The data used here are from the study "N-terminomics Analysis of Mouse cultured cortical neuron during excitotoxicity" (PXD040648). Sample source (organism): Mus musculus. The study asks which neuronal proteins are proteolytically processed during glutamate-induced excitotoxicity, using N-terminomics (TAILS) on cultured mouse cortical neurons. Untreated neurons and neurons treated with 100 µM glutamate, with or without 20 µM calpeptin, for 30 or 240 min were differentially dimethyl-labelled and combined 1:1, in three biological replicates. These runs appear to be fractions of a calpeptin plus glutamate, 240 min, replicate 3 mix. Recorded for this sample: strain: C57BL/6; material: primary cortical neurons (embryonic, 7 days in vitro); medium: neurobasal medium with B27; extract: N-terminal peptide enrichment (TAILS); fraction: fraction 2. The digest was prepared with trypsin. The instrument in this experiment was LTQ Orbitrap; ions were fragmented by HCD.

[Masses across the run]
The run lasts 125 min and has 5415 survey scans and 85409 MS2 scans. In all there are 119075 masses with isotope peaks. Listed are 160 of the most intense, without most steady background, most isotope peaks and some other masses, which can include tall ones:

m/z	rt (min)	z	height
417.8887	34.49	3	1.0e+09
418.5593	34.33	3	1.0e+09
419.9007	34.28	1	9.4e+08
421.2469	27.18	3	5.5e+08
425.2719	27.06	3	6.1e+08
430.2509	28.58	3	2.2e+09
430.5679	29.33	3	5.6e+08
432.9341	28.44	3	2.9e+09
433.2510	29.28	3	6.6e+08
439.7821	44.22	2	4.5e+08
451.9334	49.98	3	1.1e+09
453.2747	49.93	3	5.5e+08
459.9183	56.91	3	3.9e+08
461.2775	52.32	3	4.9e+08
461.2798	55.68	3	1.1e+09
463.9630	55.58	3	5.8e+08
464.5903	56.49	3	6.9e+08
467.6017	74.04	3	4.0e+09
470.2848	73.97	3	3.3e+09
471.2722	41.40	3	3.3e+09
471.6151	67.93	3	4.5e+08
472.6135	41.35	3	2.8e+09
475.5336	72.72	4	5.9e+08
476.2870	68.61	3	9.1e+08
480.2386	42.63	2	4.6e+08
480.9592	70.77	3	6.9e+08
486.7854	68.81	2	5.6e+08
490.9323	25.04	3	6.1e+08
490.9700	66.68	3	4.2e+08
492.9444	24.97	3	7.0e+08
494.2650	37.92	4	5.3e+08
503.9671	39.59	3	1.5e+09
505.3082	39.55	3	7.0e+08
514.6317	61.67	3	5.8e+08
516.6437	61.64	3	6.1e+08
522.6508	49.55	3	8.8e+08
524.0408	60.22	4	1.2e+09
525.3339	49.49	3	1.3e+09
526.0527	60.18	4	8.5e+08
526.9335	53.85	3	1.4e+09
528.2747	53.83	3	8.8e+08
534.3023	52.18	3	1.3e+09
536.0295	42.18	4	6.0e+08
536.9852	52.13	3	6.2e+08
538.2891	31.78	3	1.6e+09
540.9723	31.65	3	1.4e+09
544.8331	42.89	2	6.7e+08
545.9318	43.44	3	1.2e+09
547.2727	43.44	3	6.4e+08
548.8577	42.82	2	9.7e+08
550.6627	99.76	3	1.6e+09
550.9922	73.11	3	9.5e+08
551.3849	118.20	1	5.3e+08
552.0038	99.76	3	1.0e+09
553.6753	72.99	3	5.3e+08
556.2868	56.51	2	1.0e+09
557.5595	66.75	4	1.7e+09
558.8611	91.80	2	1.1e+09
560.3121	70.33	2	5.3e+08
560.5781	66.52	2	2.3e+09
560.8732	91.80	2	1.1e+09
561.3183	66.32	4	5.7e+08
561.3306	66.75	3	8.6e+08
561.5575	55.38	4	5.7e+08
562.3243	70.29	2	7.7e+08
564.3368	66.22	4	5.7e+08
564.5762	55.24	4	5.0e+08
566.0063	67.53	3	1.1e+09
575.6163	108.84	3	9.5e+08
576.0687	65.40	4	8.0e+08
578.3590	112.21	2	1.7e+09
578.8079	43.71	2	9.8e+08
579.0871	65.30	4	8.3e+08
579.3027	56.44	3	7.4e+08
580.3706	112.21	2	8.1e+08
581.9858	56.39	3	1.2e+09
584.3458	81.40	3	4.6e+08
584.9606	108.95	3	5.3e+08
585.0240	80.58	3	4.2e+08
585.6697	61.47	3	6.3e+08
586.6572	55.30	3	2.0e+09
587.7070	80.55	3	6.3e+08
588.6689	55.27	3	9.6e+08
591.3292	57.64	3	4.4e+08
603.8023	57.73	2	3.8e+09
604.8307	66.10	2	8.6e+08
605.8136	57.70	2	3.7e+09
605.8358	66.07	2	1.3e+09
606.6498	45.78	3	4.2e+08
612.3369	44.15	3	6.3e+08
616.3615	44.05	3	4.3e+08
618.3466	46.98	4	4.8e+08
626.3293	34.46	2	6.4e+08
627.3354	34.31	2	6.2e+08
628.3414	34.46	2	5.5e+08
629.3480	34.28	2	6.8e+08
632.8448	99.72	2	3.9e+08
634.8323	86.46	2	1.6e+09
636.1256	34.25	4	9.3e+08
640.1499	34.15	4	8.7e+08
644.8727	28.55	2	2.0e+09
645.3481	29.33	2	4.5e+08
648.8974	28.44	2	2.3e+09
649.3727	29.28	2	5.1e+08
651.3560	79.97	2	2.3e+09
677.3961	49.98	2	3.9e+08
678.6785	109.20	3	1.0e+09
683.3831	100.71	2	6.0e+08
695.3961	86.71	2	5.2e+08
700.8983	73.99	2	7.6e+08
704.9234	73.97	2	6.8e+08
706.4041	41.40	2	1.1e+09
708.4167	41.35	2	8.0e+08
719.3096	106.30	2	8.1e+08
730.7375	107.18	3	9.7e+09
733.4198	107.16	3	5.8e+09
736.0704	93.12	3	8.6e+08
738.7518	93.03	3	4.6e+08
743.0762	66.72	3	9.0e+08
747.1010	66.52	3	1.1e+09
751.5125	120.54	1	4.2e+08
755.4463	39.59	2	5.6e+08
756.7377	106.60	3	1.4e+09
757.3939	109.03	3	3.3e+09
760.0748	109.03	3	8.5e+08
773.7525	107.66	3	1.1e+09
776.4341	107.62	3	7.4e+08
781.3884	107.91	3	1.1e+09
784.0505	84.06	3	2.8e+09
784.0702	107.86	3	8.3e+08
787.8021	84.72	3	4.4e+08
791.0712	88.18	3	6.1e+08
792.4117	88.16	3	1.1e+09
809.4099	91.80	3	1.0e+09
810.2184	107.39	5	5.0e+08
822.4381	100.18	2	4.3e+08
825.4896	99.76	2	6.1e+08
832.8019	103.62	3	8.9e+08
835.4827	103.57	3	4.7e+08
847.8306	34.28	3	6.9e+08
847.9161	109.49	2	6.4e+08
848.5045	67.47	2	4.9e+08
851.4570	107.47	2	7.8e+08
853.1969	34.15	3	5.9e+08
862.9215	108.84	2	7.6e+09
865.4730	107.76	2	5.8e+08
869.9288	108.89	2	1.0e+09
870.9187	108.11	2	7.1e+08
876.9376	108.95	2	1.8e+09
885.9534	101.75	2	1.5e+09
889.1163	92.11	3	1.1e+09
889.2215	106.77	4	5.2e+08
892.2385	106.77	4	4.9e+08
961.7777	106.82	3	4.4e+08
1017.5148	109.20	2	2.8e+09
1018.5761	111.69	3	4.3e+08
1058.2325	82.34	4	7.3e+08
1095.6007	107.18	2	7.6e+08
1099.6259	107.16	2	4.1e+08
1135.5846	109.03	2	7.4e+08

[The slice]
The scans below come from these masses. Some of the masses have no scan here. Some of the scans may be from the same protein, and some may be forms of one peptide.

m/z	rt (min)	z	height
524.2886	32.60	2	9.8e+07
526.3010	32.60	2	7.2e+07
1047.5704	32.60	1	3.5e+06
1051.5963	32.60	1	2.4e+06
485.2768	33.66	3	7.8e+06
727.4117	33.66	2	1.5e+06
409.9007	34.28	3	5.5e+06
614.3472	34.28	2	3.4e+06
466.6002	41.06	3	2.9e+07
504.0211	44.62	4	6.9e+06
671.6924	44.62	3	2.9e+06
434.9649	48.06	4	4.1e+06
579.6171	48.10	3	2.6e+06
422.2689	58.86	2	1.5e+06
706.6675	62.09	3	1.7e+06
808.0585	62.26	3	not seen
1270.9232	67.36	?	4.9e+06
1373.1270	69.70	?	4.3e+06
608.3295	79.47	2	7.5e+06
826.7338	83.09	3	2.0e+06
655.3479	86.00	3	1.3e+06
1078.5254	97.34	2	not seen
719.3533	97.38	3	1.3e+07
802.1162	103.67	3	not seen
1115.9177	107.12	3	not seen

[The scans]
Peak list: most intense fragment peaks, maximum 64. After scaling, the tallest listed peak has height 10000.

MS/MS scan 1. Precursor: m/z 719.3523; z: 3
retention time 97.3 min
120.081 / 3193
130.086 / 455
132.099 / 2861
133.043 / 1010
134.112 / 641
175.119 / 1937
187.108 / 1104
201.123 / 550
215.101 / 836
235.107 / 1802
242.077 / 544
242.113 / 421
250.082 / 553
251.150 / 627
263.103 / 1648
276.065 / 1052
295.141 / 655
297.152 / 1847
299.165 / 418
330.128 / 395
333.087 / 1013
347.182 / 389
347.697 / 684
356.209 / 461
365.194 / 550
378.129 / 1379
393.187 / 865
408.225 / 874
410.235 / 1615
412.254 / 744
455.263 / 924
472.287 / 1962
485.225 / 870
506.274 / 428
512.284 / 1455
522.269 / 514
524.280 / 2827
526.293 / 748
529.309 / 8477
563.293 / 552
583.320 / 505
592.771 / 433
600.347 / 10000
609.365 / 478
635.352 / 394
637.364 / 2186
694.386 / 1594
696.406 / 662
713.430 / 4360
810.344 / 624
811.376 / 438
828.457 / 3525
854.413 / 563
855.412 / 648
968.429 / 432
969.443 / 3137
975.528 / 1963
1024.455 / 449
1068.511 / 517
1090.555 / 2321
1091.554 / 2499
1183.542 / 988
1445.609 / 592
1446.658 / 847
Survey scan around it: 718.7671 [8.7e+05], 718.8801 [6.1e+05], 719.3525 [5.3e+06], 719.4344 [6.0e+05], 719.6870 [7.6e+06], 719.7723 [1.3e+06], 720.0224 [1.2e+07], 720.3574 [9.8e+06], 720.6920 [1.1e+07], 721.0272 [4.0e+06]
Peptide matches: {"[+28.0313]-EHINLGC[+57.0215]DVDFDIAGPSIR": 0.90}
Ions assigned:
F immonium: 120.08
a1: 130.09
C(cam) immonium: 133.04
y1: 175.12
internal DV-CO: 187.11
internal SI: 201.12
internal DV: 215.10
internal DF-CO: 235.11
internal GPS: 242.11
internal HI: 251.15
internal DF: 263.10
internal C[+57.0215]D: 276.07
b2: 295.14
internal DVD: 330.13
internal GC[+57.0215]D: 333.09
internal HIN: 365.19
internal DFD: 378.13
b3: 408.23
y4-NH3: 455.26
y4: 472.29
y5-NH3: 512.28
b4: 522.27
y5: 529.31
y6-NH3: 583.32
y6: 600.35
b5: 635.35
y7-NH3: 696.41
y7: 713.43
y8: 828.46
y9: 975.53
y10: 1090.56
y10 13C: 1091.55
y13-H2O: 1446.66

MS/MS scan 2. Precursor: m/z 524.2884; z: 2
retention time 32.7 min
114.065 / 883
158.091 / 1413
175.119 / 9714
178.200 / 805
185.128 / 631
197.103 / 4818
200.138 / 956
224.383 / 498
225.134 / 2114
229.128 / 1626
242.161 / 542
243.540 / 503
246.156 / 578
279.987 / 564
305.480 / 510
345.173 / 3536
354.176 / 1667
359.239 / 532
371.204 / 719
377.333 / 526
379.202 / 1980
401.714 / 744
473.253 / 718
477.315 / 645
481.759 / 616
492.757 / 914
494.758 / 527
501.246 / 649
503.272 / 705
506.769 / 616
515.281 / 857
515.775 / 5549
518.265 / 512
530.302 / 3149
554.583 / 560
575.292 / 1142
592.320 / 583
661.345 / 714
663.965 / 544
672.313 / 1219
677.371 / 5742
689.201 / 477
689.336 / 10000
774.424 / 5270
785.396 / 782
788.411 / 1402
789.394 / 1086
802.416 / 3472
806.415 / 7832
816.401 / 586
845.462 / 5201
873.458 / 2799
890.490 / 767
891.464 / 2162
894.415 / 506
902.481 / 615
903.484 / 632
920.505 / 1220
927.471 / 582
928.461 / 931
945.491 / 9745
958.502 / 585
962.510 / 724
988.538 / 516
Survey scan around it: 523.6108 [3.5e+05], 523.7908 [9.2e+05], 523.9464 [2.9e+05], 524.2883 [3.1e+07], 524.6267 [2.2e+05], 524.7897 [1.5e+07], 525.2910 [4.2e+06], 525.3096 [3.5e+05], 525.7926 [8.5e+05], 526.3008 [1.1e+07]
Peptide matches: {"[+28.0313]-GREFGNLAR": 0.90}
Ions assigned:
y1-NH3: 158.09
y1: 175.12
internal LA: 185.13
b2-NH3: 225.13
y2-NH3: 229.13
b2: 242.16
y2: 246.16
b6++: 345.17
b3-NH3: 354.18
y3: 359.24
b3: 371.20
b7++: 401.71
y8-NH3++: 473.25
y8++: 481.76
b4-NH3: 501.25
precursor-H2O++: 515.28
precursor-NH3++: 515.78
y5: 530.30
b5: 575.29
a6: 661.35
b6-NH3: 672.31
y6: 677.37
b6: 689.34
a7: 774.42
b7-NH3: 785.40
y7-H2O: 788.41
y7-NH3: 789.39
b7: 802.42
y7: 806.42
a8: 845.46
b8: 873.46
y8-NH3: 945.49
y8: 962.51

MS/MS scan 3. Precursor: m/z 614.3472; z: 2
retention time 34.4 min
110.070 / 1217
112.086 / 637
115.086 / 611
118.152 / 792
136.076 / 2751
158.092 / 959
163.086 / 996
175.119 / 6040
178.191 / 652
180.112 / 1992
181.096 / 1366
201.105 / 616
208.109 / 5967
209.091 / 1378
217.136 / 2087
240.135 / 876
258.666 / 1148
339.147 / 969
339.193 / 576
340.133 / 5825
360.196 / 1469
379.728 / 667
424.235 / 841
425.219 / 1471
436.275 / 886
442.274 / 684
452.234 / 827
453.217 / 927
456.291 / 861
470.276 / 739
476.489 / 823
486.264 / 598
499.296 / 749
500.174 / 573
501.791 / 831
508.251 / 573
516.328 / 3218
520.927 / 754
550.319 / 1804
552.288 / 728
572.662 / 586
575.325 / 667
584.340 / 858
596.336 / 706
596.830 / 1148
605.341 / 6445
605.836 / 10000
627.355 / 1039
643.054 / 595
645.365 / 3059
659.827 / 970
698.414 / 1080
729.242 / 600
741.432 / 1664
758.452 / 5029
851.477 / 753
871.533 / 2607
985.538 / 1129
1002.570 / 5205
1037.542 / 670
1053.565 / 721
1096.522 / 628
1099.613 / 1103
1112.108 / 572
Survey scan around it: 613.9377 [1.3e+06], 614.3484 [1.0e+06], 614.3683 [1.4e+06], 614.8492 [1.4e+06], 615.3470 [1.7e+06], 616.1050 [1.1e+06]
Peptide matches: {"QPMILEK[+28.0313]GQR": 0.90}
Ions assigned:
R-NH3 immonium: 112.09
y1-NH3: 158.09
y1: 175.12
b2-H2O: 208.11
b2-NH3: 209.09
b3-H2O: 339.15
b3-NH3: 340.13
y3: 360.20
y6++: 379.73
y7++: 436.28
b4-H2O: 452.23
b4-NH3: 453.22
y4-NH3: 499.30
y8++: 501.79
y4: 516.33
y9++: 550.32
precursor-H2O++: 605.34
precursor-NH3++: 605.84
y5-H2O: 627.36
y5: 645.37
y6-NH3: 741.43
y6: 758.45
b7-NH3: 851.48
y7: 871.53
y8-NH3: 985.54
y8: 1002.57
b9: 1053.57
y9: 1099.61

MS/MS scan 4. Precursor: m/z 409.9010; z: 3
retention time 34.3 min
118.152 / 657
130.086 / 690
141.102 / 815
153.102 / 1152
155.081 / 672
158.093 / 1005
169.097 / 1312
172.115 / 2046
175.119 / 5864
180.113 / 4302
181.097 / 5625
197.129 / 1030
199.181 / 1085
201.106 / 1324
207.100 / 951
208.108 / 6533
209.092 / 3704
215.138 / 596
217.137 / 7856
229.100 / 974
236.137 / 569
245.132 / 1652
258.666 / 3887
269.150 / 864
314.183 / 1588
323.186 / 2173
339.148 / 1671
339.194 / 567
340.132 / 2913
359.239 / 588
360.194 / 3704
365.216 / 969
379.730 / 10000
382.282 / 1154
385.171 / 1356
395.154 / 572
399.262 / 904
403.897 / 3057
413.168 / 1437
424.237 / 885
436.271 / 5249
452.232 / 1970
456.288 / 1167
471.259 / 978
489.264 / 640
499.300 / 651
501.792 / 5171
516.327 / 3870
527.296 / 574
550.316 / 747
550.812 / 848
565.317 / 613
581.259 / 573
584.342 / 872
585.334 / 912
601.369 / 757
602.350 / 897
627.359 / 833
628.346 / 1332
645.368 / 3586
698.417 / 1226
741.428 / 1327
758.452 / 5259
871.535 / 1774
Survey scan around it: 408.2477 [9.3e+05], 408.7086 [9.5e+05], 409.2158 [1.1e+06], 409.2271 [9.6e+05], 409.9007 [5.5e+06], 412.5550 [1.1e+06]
The same neutral mass as scan 3, in a different charge state and at about the same time. Recurring here: scan 3's y4, y5, y6, y6++, y7, y7++, y8++ and y9++.
Peptide matches: {"QPMILEK[+28.0313]GQR": 0.90}
Ions assigned:
y1-NH3: 158.09
y1: 175.12
internal PM-CO: 201.11
b2-H2O: 208.11
b2-NH3: 209.09
internal MI-CO: 217.14
internal PM: 229.10
internal MI: 245.13
y4++: 258.67
y5-H2O++: 314.18
y5++: 323.19
b3-H2O: 339.15
b3-NH3: 340.13
y6++: 379.73
internal LEK[+28.0313]: 399.26
precursor-H2O+++: 403.90
y7++: 436.27
b4-H2O: 452.23
internal EK[+28.0313]GQ: 471.26
y4-NH3: 499.30
y8++: 501.79
y4: 516.33
b9++: 527.30
y9++: 550.32
b5-H2O: 565.32
y5-H2O: 627.36
y5-NH3: 628.35
y5: 645.37
y6-NH3: 741.43
y6: 758.45
y7: 871.54

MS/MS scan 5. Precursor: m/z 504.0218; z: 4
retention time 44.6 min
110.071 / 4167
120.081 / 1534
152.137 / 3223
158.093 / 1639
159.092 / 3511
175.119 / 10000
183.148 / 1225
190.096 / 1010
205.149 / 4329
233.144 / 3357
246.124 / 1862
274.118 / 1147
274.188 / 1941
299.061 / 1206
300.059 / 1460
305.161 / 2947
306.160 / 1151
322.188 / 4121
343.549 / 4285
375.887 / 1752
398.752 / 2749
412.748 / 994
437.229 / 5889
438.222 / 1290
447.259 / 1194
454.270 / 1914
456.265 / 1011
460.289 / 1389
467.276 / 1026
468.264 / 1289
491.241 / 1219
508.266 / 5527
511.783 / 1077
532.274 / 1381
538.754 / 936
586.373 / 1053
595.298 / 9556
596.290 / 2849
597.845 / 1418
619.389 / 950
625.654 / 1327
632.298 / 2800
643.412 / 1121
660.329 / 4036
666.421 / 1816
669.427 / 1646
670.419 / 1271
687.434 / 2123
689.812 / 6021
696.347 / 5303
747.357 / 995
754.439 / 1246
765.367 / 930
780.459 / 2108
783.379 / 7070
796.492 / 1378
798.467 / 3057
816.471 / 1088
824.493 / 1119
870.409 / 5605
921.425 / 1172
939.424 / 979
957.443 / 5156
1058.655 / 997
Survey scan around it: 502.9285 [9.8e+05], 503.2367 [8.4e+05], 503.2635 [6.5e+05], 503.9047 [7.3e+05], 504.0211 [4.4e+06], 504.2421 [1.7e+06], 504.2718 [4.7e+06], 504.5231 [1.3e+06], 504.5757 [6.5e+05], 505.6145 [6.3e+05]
Peptide matches: {"[+32.0564]-AEPLNK[+32.0564]TTHSSSTSWFR": 0.90}
Ions assigned:
H immonium: 110.07
F immonium: 120.08
y1-NH3: 158.09
W immonium: 159.09
y1: 175.12
a2: 205.15
b2: 233.14
y3-NH3++: 246.12
internal SW: 274.12
y2-NH3: 305.16
y2: 322.19
b8++: 460.29
y3-NH3: 491.24
y3: 508.27
y9-H2O++: 538.75
y4: 595.30
internal PLNK[+32.0564]TT: 687.43
y5: 696.35
y6-H2O: 765.37
y6: 783.38
y7: 870.41
y8-H2O: 939.42
y8: 957.44

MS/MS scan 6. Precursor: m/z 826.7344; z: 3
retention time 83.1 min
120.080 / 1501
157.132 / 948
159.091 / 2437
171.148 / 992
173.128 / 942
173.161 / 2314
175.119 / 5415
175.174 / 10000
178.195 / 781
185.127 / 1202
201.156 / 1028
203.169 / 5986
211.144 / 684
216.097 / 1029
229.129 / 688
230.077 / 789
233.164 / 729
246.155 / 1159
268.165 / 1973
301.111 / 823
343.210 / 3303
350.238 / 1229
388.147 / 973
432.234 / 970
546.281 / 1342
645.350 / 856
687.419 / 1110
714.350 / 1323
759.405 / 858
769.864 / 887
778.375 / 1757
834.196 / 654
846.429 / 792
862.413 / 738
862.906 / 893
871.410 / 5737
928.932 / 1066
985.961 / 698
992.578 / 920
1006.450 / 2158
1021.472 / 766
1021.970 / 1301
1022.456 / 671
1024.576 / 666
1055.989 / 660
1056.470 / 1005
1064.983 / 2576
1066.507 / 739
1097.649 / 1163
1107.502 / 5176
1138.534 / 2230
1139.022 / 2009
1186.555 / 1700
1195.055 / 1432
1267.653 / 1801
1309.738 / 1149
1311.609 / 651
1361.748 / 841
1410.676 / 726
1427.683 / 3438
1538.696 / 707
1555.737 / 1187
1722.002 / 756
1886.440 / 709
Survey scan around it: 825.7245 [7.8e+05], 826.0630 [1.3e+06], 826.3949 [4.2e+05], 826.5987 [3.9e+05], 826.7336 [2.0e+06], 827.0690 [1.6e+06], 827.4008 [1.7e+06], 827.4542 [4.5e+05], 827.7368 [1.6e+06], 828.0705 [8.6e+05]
Peptide matches: {"[+32.0564]-GLFSANDWQC[+57.0215]K[+32.0564]TC[+57.0215]SNVNWAR": 0.90}
Ions assigned:
F immonium: 120.08
W immonium: 159.09
y1: 175.12
a2: 175.17
b2: 203.17
y2-NH3: 229.13
internal ND: 230.08
y2: 246.16
b3: 350.24
internal SAND: 388.15
y3: 432.23
y4: 546.28
y5: 645.35
y11++: 714.35
y12-NH3++: 769.86
y12++: 778.38
y7: 846.43
y13-H2O++: 862.41
y13-NH3++: 862.91
y13++: 871.41
y14++: 928.93
y15++: 985.96
y8: 1006.45
y16++: 1021.47
y16++ 13C: 1021.97
y17-H2O++: 1055.99
y17-NH3++: 1056.47
y17++: 1064.98
y9: 1107.50
y18++: 1138.53
y19-NH3++: 1186.56
y19++: 1195.06
y10: 1267.65
y11-NH3: 1410.68
y11: 1427.68
y12-NH3: 1538.70
y12: 1555.74

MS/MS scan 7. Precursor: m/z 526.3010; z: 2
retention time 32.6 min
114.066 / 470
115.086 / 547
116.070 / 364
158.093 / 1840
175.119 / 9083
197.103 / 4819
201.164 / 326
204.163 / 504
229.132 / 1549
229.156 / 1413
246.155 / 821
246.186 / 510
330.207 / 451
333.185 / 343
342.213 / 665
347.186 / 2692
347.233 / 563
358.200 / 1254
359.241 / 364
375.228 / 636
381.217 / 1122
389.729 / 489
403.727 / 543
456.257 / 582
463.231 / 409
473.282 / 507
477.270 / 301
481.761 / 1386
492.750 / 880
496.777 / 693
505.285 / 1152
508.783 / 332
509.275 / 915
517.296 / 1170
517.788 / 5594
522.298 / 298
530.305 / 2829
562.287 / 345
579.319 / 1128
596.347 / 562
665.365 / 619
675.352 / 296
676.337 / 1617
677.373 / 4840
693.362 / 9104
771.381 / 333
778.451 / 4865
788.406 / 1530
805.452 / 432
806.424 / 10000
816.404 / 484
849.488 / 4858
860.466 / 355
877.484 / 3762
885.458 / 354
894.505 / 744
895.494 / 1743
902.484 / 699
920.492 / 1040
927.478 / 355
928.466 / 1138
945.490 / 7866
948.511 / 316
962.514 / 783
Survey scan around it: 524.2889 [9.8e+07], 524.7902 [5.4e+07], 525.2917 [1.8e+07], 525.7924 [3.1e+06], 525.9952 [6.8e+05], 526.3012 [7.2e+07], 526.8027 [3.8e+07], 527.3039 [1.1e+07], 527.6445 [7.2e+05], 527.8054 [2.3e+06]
Compared with scan 2, the neutral mass is about 4.03 Da heavier. Recurring here: that scan's y1, y2, y3, y5, y6, y7, y8 and y8++. Shifted by that mass, divided by the ion's charge: scan 2's b2 to 246.19, b3 to 375.23, b5 to 579.32, b6 to 693.36, b6++ to 347.19.
Peptide matches: {"[+32.0564]-GREFGNLAR": 0.90}
Ions assigned:
y1-NH3: 158.09
y1: 175.12
y2-NH3: 229.13
y2: 246.16
b2: 246.19
y3-NH3: 342.21
b6++: 347.19
a3: 347.23
b3-NH3: 358.20
y3: 359.24
b3: 375.23
b7++: 403.73
y4-NH3: 456.26
y4: 473.28
y8++: 481.76
precursor-H2O++: 517.30
precursor-NH3++: 517.79
b4: 522.30
y5: 530.31
b5-NH3: 562.29
b5: 579.32
a6: 665.37
b6-H2O: 675.35
b6-NH3: 676.34
y6: 677.37
b6: 693.36
y7-H2O: 788.41
y7: 806.42
a8: 849.49
b8-NH3: 860.47
b8: 877.48
y8-NH3: 945.49
y8: 962.51

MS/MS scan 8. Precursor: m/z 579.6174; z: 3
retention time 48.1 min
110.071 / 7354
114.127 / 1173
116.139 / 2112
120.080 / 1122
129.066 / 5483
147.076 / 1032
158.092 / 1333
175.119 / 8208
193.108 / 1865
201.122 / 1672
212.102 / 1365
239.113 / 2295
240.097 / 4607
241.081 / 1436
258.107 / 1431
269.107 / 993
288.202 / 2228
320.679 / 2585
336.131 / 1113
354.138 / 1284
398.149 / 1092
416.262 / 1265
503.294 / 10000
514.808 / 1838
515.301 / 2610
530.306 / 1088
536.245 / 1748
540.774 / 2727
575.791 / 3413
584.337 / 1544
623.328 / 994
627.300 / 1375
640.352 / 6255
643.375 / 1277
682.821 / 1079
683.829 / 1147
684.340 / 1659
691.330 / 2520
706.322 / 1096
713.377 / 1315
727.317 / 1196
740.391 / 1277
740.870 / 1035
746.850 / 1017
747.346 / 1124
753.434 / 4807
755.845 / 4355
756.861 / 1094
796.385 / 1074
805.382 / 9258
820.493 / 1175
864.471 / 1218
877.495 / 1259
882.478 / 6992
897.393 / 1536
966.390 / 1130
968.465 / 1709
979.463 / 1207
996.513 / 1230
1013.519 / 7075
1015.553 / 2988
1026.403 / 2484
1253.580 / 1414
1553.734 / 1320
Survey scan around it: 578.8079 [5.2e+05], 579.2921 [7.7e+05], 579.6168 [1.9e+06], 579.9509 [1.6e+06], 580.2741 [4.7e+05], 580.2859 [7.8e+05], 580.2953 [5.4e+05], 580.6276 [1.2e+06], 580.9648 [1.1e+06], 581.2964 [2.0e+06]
Peptide matches: {"EQLDTHMELHSQLR": 0.99}
Ions assigned:
H immonium: 110.07
y1-NH3: 158.09
y1: 175.12
internal TH: 239.11
b2-H2O: 240.10
b2-NH3: 241.08
b2: 258.11
internal HM: 269.11
y2: 288.20
y5++: 320.68
internal DTH-H2O: 336.13
internal DTH: 354.14
internal HME: 398.15
y3: 416.26
y4: 503.29
y9++: 575.79
y5-NH3: 623.33
y5: 640.35
y11++: 683.83
y6: 753.43
y7-H2O: 864.47
y7: 882.48
b8-H2O: 966.39
y8: 1013.52

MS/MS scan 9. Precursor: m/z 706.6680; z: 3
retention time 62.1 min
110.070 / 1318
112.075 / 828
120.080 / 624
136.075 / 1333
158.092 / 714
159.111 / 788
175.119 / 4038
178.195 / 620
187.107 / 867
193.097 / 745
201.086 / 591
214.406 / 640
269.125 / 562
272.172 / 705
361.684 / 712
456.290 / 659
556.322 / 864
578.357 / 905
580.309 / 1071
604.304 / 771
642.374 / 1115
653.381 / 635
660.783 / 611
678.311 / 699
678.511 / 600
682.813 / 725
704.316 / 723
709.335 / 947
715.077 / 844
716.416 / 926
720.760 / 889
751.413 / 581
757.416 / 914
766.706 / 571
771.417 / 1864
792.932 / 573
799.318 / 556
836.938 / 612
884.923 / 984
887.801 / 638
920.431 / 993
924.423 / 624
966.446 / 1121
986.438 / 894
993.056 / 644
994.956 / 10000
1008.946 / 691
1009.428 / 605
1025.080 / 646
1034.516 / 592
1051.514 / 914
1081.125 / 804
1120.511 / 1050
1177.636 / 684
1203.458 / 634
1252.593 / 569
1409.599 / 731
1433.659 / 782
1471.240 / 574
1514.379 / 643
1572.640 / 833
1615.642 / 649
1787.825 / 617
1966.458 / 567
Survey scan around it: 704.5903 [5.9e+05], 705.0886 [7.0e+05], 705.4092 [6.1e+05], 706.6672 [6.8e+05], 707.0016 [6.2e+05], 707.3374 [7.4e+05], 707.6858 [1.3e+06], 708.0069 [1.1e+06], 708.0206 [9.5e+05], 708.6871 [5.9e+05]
Peptide matches: {"[+28.0313]-TGYGGGFNERENVEYIER": 0.40}
Ions assigned:
F immonium: 120.08
Y immonium: 136.08
y1-NH3: 158.09
a2: 159.11
y1: 175.12
b2: 187.11
y4: 580.31
y9++: 604.30
y15++: 884.92
y16++: 966.45
y17-NH3++: 986.44
y17++: 994.96
y8: 1051.51
y11-NH3: 1433.66

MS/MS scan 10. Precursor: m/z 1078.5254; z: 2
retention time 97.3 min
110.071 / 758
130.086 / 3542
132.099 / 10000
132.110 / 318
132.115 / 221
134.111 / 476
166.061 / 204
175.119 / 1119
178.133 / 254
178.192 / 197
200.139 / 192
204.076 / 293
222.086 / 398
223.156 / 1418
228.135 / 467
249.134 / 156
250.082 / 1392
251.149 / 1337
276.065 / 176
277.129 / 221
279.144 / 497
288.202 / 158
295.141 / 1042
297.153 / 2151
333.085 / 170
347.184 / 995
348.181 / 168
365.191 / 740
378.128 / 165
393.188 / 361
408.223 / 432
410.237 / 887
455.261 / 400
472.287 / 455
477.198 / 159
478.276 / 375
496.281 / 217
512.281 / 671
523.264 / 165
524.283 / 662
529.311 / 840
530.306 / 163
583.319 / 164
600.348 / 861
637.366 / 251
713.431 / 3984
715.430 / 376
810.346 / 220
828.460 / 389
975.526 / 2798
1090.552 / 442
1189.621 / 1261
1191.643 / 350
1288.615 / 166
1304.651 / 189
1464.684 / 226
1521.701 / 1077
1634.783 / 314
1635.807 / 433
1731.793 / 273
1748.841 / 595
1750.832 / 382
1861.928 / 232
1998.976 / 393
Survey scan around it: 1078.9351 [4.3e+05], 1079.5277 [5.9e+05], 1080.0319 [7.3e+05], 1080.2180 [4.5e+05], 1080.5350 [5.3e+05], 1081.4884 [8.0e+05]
The same neutral mass as scan 1, in a different charge state and at about the same time. The peaks in common include scan 1's y1, y4, y5, y6, y7, y8, y9 and y10.
Peptide matches: {"[+28.0313]-EHINLGC[+57.0215]DVDFDIAGPSIR": 0.90}
Ions assigned:
H immonium: 110.07
a1: 130.09
y1: 175.12
internal IN-CO: 200.14
internal HI-CO: 223.16
internal IN: 228.14
internal HI: 251.15
internal C[+57.0215]D: 276.07
b2-H2O: 277.13
y2: 288.20
b2: 295.14
internal GC[+57.0215]D: 333.09
internal HIN: 365.19
internal DFD: 378.13
b3: 408.22
y4-NH3: 455.26
y4: 472.29
internal DVDF: 477.20
internal HINL: 478.28
y5-NH3: 512.28
y5: 529.31
y6-NH3: 583.32
y6: 600.35
y7: 713.43
y8: 828.46
y9: 975.53
y10: 1090.55
y11: 1189.62
y12: 1304.65
y13: 1464.68
y14: 1521.70
y15: 1634.78
y16-NH3: 1731.79
y16: 1748.84
y17: 1861.93
y18: 1998.98

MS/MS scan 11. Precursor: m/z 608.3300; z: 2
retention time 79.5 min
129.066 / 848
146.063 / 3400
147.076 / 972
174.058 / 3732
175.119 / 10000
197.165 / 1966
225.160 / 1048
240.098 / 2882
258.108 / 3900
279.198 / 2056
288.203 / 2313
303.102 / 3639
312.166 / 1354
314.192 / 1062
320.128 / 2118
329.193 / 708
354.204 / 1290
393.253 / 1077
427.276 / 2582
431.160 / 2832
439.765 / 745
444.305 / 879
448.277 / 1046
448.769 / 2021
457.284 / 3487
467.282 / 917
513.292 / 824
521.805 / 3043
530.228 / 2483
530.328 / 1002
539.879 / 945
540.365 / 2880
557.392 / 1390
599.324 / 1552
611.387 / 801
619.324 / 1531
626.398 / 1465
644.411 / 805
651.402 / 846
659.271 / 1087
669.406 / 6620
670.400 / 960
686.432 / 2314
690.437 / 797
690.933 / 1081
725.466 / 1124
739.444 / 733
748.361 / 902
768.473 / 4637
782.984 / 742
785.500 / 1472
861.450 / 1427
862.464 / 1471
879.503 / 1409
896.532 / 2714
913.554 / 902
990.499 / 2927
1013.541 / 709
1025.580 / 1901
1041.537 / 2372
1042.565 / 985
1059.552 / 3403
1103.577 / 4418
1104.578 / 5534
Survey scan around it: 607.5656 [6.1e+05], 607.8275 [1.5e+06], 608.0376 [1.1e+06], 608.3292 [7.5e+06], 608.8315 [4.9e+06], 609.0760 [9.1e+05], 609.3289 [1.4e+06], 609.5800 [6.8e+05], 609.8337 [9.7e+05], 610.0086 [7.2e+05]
Peptide matches: {"[+42.0106]-MEQVEILRR": 0.99}
Ions assigned:
a1: 146.06
b1: 174.06
y1: 175.12
internal EQ-H2O: 240.10
internal EQ: 258.11
y4++: 279.20
b2: 303.10
y2-NH3: 314.19
y6++: 393.25
y3-NH3: 427.28
b3: 431.16
y3: 444.31
y7-H2O++: 448.28
y7-NH3++: 448.77
y7++: 457.28
y8-NH3++: 513.29
y8++: 521.81
b4: 530.23
y4-NH3: 540.37
y4: 557.39
precursor-H2O++: 599.32
b5: 659.27
y5-NH3: 669.41
y5: 686.43
y6-NH3: 768.47
y6: 785.50
y7-NH3: 896.53
y7: 913.55
a8: 1013.54
y8-NH3: 1025.58
b8: 1041.54

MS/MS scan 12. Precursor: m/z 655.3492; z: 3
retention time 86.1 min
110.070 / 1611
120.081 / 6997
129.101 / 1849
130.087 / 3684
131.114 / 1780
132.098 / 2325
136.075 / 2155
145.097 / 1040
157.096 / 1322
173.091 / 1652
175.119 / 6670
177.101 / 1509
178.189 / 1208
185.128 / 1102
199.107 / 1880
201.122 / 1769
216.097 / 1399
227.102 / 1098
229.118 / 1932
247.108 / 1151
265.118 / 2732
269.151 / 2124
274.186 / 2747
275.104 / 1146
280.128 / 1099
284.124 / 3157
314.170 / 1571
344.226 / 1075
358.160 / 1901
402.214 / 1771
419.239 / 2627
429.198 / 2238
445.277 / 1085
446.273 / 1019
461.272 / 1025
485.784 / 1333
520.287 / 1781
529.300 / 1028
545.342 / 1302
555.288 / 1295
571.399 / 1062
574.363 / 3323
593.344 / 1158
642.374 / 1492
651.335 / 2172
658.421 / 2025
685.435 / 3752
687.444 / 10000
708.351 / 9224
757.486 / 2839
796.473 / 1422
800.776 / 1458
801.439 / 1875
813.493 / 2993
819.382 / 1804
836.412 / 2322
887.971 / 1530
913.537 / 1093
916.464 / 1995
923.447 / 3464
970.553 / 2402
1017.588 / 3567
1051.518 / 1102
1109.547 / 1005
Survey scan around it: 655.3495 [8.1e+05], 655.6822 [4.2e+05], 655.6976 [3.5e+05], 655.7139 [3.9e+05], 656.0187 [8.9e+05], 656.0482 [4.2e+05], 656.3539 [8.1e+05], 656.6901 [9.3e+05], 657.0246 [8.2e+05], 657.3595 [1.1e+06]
Peptide matches: {"[+28.0313]-EK[+28.0313]FILPEGASQGMTPFR": 0.90}
Ions assigned:
F immonium: 120.08
a1: 130.09
y1: 175.12
internal TP: 199.11
internal SQ: 216.10
internal PE: 227.10
internal PEG: 284.12
b5++: 344.23
y3-NH3: 402.21
y3: 419.24
b3: 461.27
b8++: 485.78
y4: 520.29
b4: 574.36
y5: 651.34
b5: 687.44
y6: 708.35
y7-NH3: 819.38
y7: 836.41
b7: 913.54
y8: 923.45
b8: 970.55
y10: 1051.52

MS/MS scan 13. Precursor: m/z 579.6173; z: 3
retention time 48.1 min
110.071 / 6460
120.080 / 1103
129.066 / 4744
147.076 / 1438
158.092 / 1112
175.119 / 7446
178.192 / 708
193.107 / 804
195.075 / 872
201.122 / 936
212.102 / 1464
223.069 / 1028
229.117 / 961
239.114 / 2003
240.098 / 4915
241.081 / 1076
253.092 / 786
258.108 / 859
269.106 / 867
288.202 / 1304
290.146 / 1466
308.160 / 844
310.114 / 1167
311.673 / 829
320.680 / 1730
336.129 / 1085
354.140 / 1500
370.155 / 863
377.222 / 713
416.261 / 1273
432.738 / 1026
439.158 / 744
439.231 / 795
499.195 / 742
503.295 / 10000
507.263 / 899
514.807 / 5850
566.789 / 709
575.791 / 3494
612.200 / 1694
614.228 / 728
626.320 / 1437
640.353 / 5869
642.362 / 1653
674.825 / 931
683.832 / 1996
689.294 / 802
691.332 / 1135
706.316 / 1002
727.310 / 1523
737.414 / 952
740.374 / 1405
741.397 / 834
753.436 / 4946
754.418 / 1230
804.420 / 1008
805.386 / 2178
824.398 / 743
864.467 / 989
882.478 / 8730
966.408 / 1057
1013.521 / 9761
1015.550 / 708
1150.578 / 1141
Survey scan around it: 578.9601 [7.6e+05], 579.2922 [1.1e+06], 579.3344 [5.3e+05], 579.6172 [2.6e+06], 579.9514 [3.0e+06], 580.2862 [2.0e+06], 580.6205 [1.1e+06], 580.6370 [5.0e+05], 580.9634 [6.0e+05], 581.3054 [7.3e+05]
The same precursor as scan 8 and at about the same time. Recurring here: that scan's y4, y5, y5++, y6, y7, y8, y9++ and y11++.
Peptide matches: {"EQLDTHMELHSQLR": 0.99}
Ions assigned:
H immonium: 110.07
y1-NH3: 158.09
y1: 175.12
internal LD-CO: 201.12
internal LD: 229.12
internal TH: 239.11
b2-H2O: 240.10
b2-NH3: 241.08
b2: 258.11
internal HM: 269.11
y2: 288.20
y5-H2O++: 311.67
y5++: 320.68
internal DTH-H2O: 336.13
internal DTH: 354.14
internal THM: 370.16
y6++: 377.22
y3: 416.26
y7-H2O++: 432.74
internal THME: 499.20
y4: 503.30
y8++: 507.26
y9-H2O++: 566.79
y9++: 575.79
y10++: 626.32
y5: 640.35
y11-H2O++: 674.83
y11++: 683.83
b6-H2O: 706.32
y12++: 740.37
y6: 753.44
y7-H2O: 864.47
y7: 882.48
b8-H2O: 966.41
y8: 1013.52
y9: 1150.58

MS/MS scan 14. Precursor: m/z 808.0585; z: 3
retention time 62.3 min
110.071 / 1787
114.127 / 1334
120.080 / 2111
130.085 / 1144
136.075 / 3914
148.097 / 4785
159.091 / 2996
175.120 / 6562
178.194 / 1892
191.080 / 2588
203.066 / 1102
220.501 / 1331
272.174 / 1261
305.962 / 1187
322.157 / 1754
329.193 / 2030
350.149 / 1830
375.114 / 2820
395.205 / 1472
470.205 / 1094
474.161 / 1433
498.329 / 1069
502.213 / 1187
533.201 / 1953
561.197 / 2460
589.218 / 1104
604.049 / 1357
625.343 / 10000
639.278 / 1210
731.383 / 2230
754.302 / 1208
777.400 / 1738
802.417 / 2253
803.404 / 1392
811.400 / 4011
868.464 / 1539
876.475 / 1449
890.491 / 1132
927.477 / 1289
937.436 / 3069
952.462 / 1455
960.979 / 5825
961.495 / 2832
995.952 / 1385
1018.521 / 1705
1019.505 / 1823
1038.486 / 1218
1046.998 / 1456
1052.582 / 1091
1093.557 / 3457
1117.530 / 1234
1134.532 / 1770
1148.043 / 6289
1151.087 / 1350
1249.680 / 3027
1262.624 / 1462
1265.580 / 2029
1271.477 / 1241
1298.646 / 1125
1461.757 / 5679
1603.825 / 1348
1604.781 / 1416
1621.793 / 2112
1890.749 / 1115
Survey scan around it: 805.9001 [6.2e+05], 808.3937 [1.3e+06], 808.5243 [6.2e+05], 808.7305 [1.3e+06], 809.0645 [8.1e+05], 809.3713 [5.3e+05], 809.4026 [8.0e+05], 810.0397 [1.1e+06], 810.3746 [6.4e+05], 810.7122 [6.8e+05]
Peptide matches: {"[+28.0313]-VSDGDWIC[+57.0215]PDK[+28.0313]K[+28.0313]C[+57.0215]GNVNFAR": 0.90}
Ions assigned:
F immonium: 120.08
W immonium: 159.09
y1: 175.12
internal SD: 203.07
internal SDGD: 375.11
internal DGDW: 474.16
b5: 502.21
y10++: 625.34
y12++: 731.38
y7: 777.40
y13++: 811.40
y8: 937.44
y15-NH3++: 952.46
y15++: 960.98
y17-NH3++: 1038.49
y17++: 1047.00
y9: 1093.56
y19++: 1148.04
y10: 1249.68
y12: 1461.76
y13-NH3: 1604.78
y13: 1621.79

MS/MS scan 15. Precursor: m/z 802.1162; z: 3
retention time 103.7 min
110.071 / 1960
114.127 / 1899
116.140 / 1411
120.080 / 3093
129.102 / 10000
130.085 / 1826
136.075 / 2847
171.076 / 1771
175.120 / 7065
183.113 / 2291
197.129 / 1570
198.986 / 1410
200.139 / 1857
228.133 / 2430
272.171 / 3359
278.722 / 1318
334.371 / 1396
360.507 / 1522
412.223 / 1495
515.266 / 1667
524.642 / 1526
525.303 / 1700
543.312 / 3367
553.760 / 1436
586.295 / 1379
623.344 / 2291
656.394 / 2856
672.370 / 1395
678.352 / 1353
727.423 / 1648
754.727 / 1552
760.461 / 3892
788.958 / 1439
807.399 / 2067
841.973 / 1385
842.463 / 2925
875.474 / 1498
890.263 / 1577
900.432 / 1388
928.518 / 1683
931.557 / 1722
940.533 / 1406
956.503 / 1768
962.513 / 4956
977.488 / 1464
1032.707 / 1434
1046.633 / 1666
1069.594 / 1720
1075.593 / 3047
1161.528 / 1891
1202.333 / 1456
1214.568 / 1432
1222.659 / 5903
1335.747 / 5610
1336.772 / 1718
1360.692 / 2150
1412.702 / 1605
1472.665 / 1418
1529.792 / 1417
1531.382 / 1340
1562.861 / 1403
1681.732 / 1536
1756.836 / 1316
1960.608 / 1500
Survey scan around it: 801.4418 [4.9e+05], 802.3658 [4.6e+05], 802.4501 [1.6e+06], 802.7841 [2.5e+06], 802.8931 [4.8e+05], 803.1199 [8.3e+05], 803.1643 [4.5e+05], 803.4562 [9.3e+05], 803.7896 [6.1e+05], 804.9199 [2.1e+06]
Peptide matches: {"[+28.0313]-QATTIIADNIIFLSDQTK[+28.0313]EK[+28.0313]A": 0.90}
Ions assigned:
F immonium: 120.08
a1: 129.10
a2: 200.14
b2: 228.13
b4-H2O: 412.22
b5-H2O: 525.30
b5: 543.31
b6: 656.39
b7: 727.42
y6: 760.46
b8: 842.46
y7: 875.47
b9: 956.50
y8: 962.51
b10: 1069.59
y9: 1075.59
y10: 1222.66
y11: 1335.75
y13: 1562.86

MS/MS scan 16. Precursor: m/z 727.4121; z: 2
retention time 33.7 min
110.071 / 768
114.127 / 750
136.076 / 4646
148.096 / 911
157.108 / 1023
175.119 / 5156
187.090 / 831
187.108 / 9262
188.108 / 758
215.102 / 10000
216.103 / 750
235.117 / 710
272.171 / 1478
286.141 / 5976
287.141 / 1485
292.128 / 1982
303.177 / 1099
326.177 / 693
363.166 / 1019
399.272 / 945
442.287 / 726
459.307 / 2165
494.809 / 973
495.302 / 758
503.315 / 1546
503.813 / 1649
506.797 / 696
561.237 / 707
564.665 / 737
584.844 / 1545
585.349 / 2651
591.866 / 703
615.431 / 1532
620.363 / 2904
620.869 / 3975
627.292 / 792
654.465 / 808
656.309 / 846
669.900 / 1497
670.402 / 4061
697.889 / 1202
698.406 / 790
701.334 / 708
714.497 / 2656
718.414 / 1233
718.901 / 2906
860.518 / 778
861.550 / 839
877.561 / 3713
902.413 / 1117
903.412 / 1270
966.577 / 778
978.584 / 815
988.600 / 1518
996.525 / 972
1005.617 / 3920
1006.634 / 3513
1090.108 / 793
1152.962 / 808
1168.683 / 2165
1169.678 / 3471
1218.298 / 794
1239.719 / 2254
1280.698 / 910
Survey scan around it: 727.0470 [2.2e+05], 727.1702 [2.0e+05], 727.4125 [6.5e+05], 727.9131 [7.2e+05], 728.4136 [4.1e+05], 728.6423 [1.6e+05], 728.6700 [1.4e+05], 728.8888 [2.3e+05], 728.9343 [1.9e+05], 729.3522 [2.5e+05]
Peptide matches: {"DVAYQYVK[+28.0313]K[+28.0313]GAR": 0.90}
Ions assigned:
Y immonium: 136.08
y1-H2O: 157.11
y1: 175.12
a2: 187.11
b2: 215.10
b3: 286.14
internal YQ: 292.13
y3: 303.18
internal AYQ: 363.17
y4: 459.31
y8++: 503.32
y8++ 13C: 503.81
y9++: 584.84
y5: 615.43
y10++: 620.36
y10++ 13C: 620.87
y11++: 669.90
y6: 714.50
precursor-NH3++: 718.90
y7: 877.56
y8-NH3: 988.60
y8: 1005.62
y9: 1168.68
y10: 1239.72

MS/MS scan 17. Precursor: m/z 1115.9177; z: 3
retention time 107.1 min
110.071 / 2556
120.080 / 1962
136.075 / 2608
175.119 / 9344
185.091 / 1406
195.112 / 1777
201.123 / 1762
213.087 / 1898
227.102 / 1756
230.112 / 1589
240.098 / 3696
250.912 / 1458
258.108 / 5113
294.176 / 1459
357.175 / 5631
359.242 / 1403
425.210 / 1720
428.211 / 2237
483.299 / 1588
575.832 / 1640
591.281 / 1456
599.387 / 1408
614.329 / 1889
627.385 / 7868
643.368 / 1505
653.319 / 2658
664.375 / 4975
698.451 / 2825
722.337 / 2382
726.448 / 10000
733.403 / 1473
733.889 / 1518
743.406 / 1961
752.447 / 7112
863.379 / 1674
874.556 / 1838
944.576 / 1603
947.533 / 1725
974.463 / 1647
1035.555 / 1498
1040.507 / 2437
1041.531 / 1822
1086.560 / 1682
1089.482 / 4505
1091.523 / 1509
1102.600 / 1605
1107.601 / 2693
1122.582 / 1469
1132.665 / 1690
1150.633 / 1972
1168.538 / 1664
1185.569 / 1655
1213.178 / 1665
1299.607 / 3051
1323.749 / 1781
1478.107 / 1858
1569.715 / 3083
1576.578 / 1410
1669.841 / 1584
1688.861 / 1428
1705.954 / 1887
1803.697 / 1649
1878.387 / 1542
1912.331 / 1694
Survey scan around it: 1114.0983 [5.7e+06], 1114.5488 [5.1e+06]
Peptide matches: {"AALSAGK[+28.0313]VPPETIDSVIVGNVMQSSSDAAYLAR": 0.35}
Ions assigned:
Y immonium: 136.08
y1: 175.12
internal DAA: 258.11
y3: 359.24
y8-NH3++: 425.21
b12++: 575.83
a7: 599.39
b7: 627.39
internal PPETID: 653.32
y6: 664.38
b8: 726.45
b15++: 733.40
y10: 1040.51
b12: 1150.63
y11: 1168.54
y12: 1299.61
y15: 1569.72

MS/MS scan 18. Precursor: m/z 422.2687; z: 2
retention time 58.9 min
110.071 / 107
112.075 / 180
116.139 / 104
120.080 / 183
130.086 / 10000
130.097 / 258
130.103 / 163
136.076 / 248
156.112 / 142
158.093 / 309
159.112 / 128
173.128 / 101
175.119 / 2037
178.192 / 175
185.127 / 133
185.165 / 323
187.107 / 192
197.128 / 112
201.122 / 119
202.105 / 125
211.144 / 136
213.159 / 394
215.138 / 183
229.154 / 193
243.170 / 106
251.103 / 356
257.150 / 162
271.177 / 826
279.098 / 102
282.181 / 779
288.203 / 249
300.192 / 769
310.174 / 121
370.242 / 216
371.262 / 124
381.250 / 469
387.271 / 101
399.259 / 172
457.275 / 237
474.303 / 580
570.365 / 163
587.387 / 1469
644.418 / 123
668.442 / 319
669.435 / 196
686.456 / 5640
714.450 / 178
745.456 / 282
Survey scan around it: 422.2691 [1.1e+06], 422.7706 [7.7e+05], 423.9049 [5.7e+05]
Peptide matches: {"[+28.0313]-TIDVIVR": 0.80, "[+28.0313]-TIDVVIR": 0.10}
These differ by one swap of neighbours.
Ions assigned (top candidate):
b1: 130.09
y1-NH3: 158.09
y1: 175.12
internal VI-CO: 185.17
internal VI: 213.16
b2: 243.17
y3-NH3: 370.24
y3: 387.27
y6: 714.45

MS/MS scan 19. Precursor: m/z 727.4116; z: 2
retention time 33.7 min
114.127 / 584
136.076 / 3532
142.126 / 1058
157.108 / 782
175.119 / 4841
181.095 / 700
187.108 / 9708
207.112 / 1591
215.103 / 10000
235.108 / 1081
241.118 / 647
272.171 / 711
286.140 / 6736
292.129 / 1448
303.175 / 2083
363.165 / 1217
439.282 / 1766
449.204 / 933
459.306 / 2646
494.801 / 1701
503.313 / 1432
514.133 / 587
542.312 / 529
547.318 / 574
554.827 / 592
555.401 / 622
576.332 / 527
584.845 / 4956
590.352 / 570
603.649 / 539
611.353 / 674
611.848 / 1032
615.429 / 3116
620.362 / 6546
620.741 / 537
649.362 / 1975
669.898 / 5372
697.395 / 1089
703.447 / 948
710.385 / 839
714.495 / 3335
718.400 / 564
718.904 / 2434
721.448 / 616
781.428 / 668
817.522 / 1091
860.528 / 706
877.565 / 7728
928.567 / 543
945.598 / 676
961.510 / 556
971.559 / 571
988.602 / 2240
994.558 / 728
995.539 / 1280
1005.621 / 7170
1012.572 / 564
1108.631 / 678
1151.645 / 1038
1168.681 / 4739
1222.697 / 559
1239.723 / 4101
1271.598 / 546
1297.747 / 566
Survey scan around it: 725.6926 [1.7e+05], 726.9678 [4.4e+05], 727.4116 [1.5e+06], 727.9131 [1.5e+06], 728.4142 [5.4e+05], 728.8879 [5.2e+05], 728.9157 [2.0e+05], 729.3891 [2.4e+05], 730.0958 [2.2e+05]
The same precursor as scan 16 and at about the same time. Shared peaks include that scan's y7, y8, y8++, y9, y9++, y10, y10++ and y11++.
Peptide matches: {"DVAYQYVK[+28.0313]K[+28.0313]GAR": 0.90}
Ions assigned:
Y immonium: 136.08
y1-H2O: 157.11
y1: 175.12
a2: 187.11
internal AY-CO: 207.11
b2: 215.10
internal AY: 235.11
b3: 286.14
internal YQ: 292.13
y3: 303.18
internal AYQ: 363.17
y7++: 439.28
b4: 449.20
y4: 459.31
y8-NH3++: 494.80
y8++: 503.31
b9++: 576.33
y9++: 584.85
y10-NH3++: 611.85
y5: 615.43
y10++: 620.36
y11++: 669.90
y6: 714.50
precursor-H2O++: 718.40
precursor-NH3++: 718.90
y7-NH3: 860.53
y7: 877.57
y8-NH3: 988.60
y8: 1005.62
b9: 1151.65
y9: 1168.68
y10-NH3: 1222.70
y10: 1239.72

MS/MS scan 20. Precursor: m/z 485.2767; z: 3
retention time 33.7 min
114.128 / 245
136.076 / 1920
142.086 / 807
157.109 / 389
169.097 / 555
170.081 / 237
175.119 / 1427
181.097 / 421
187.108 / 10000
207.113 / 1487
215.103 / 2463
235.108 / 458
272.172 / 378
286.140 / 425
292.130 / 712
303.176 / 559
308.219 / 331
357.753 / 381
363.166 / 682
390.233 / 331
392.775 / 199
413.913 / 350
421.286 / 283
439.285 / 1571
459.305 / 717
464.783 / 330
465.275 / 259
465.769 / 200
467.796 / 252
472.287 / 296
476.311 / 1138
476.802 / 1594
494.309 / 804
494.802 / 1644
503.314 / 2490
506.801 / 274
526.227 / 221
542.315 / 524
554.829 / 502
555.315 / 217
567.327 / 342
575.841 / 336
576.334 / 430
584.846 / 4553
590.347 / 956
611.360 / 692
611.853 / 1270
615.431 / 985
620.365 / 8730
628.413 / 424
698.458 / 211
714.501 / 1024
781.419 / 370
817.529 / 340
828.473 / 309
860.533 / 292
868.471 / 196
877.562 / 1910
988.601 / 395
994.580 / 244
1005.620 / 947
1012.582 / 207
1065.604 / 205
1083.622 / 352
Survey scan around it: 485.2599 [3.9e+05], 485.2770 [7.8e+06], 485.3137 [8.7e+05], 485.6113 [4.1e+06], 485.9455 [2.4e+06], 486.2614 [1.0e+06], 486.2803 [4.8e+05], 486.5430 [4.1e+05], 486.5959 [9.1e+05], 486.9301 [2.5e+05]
The same neutral mass as scan 19, in a different charge state and at about the same time. The peaks in common include scan 19's y5, y6, y7, y7++, y8, y8++, y9++ and y10++.
Peptide matches: {"DVAYQYVK[+28.0313]K[+28.0313]GAR": 0.90}
Ions assigned:
Y immonium: 136.08
y1-H2O: 157.11
y1: 175.12
a2: 187.11
internal AY-CO: 207.11
b2: 215.10
internal AY: 235.11
b3: 286.14
internal YQ: 292.13
y3: 303.18
y5++: 308.22
y6++: 357.75
internal AYQ: 363.17
y9+++: 390.23
y10+++: 413.91
y7++: 439.29
y4: 459.31
y8-NH3++: 494.80
y8++: 503.31
internal AYQY: 526.23
b9-H2O++: 567.33
y9++: 584.85
y10-NH3++: 611.85
y5: 615.43
y10++: 620.37
y6: 714.50
y7-NH3: 860.53
y7: 877.56
y8-NH3: 988.60
y8: 1005.62

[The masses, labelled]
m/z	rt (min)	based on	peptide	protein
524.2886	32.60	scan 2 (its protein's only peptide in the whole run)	[+28.0313]-GREFGNLAR	Uqcrq (rests on one peptide)
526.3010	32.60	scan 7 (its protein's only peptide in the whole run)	[+32.0564]-GREFGNLAR	Uqcrq (rests on one peptide)
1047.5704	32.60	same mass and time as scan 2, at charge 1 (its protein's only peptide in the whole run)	[+28.0313]-GREFGNLAR	Uqcrq (rests on one peptide)
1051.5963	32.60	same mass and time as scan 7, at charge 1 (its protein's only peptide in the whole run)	[+32.0564]-GREFGNLAR	Uqcrq (rests on one peptide)
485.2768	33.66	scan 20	DVAYQYVK[+28.0313]K[+28.0313]GAR	Ssbp1
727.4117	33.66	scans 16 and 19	DVAYQYVK[+28.0313]K[+28.0313]GAR	Ssbp1
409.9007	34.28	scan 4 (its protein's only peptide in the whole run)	QPMILEK[+28.0313]GQR	Tufm (rests on one peptide)
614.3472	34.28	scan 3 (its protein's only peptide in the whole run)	QPMILEK[+28.0313]GQR	Tufm (rests on one peptide)
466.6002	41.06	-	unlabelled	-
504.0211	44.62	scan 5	[+32.0564]-AEPLNK[+32.0564]TTHSSSTSWFR	Macf1
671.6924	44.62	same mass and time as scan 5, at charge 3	[+32.0564]-AEPLNK[+32.0564]TTHSSSTSWFR	Macf1
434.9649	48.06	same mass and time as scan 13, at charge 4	EQLDTHMELHSQLR	Macf1
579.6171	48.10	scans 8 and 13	EQLDTHMELHSQLR	Macf1
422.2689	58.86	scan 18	[+28.0313]-TIDVIVR (uncertain)	Macf1, if the peptide is right
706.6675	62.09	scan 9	[+28.0313]-TGYGGGFNERENVEYIER (only a guess)	Zranb2, if the peptide is right
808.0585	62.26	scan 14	[+28.0313]-VSDGDWIC[+57.0215]PDK[+28.0313]K[+28.0313]C[+57.0215]GNVNFAR	Zranb2
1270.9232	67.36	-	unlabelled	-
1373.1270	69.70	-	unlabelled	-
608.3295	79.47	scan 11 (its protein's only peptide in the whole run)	[+42.0106]-MEQVEILRR	Ptpn12 (rests on one peptide)
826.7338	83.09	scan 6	[+32.0564]-GLFSANDWQC[+57.0215]K[+32.0564]TC[+57.0215]SNVNWAR	Zranb2
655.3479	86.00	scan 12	[+28.0313]-EK[+28.0313]FILPEGASQGMTPFR	Macf1
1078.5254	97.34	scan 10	[+28.0313]-EHINLGC[+57.0215]DVDFDIAGPSIR	Vdac1
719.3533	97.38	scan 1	[+28.0313]-EHINLGC[+57.0215]DVDFDIAGPSIR	Vdac1
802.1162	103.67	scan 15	[+28.0313]-QATTIIADNIIFLSDQTK[+28.0313]EK[+28.0313]A	Ssbp1
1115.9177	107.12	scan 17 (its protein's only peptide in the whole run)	AALSAGK[+28.0313]VPPETIDSVIVGNVMQSSSDAAYLAR (only a guess)	Acaa2, if the peptide is right (rests on one peptide)

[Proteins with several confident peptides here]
- Scans 5, 8, 12 and 13: 3 peptides of Microtubule-actin cross-linking factor 1, isoforms 1/2/3/4 (Macf1, Q9QXZ0). These scans cover residues 550-566, 6326-6339 and 7166-7182 of its 7354 residues. Scan 18 may belong here too.
- Scans 6 and 14: 2 peptides of Zinc finger Ran-binding domain-containing protein 2 (Zranb2, Q9R020). These scans cover residues 8-27 and 62-81 of its 330 residues. Scan 9 may belong here too.
- Scans 15, 16, 19 and 20: 2 peptides of Single-stranded DNA-binding protein (Ssbp1, Q8R2K3). These scans cover residues 96-107 and 128-148 of its 148 residues.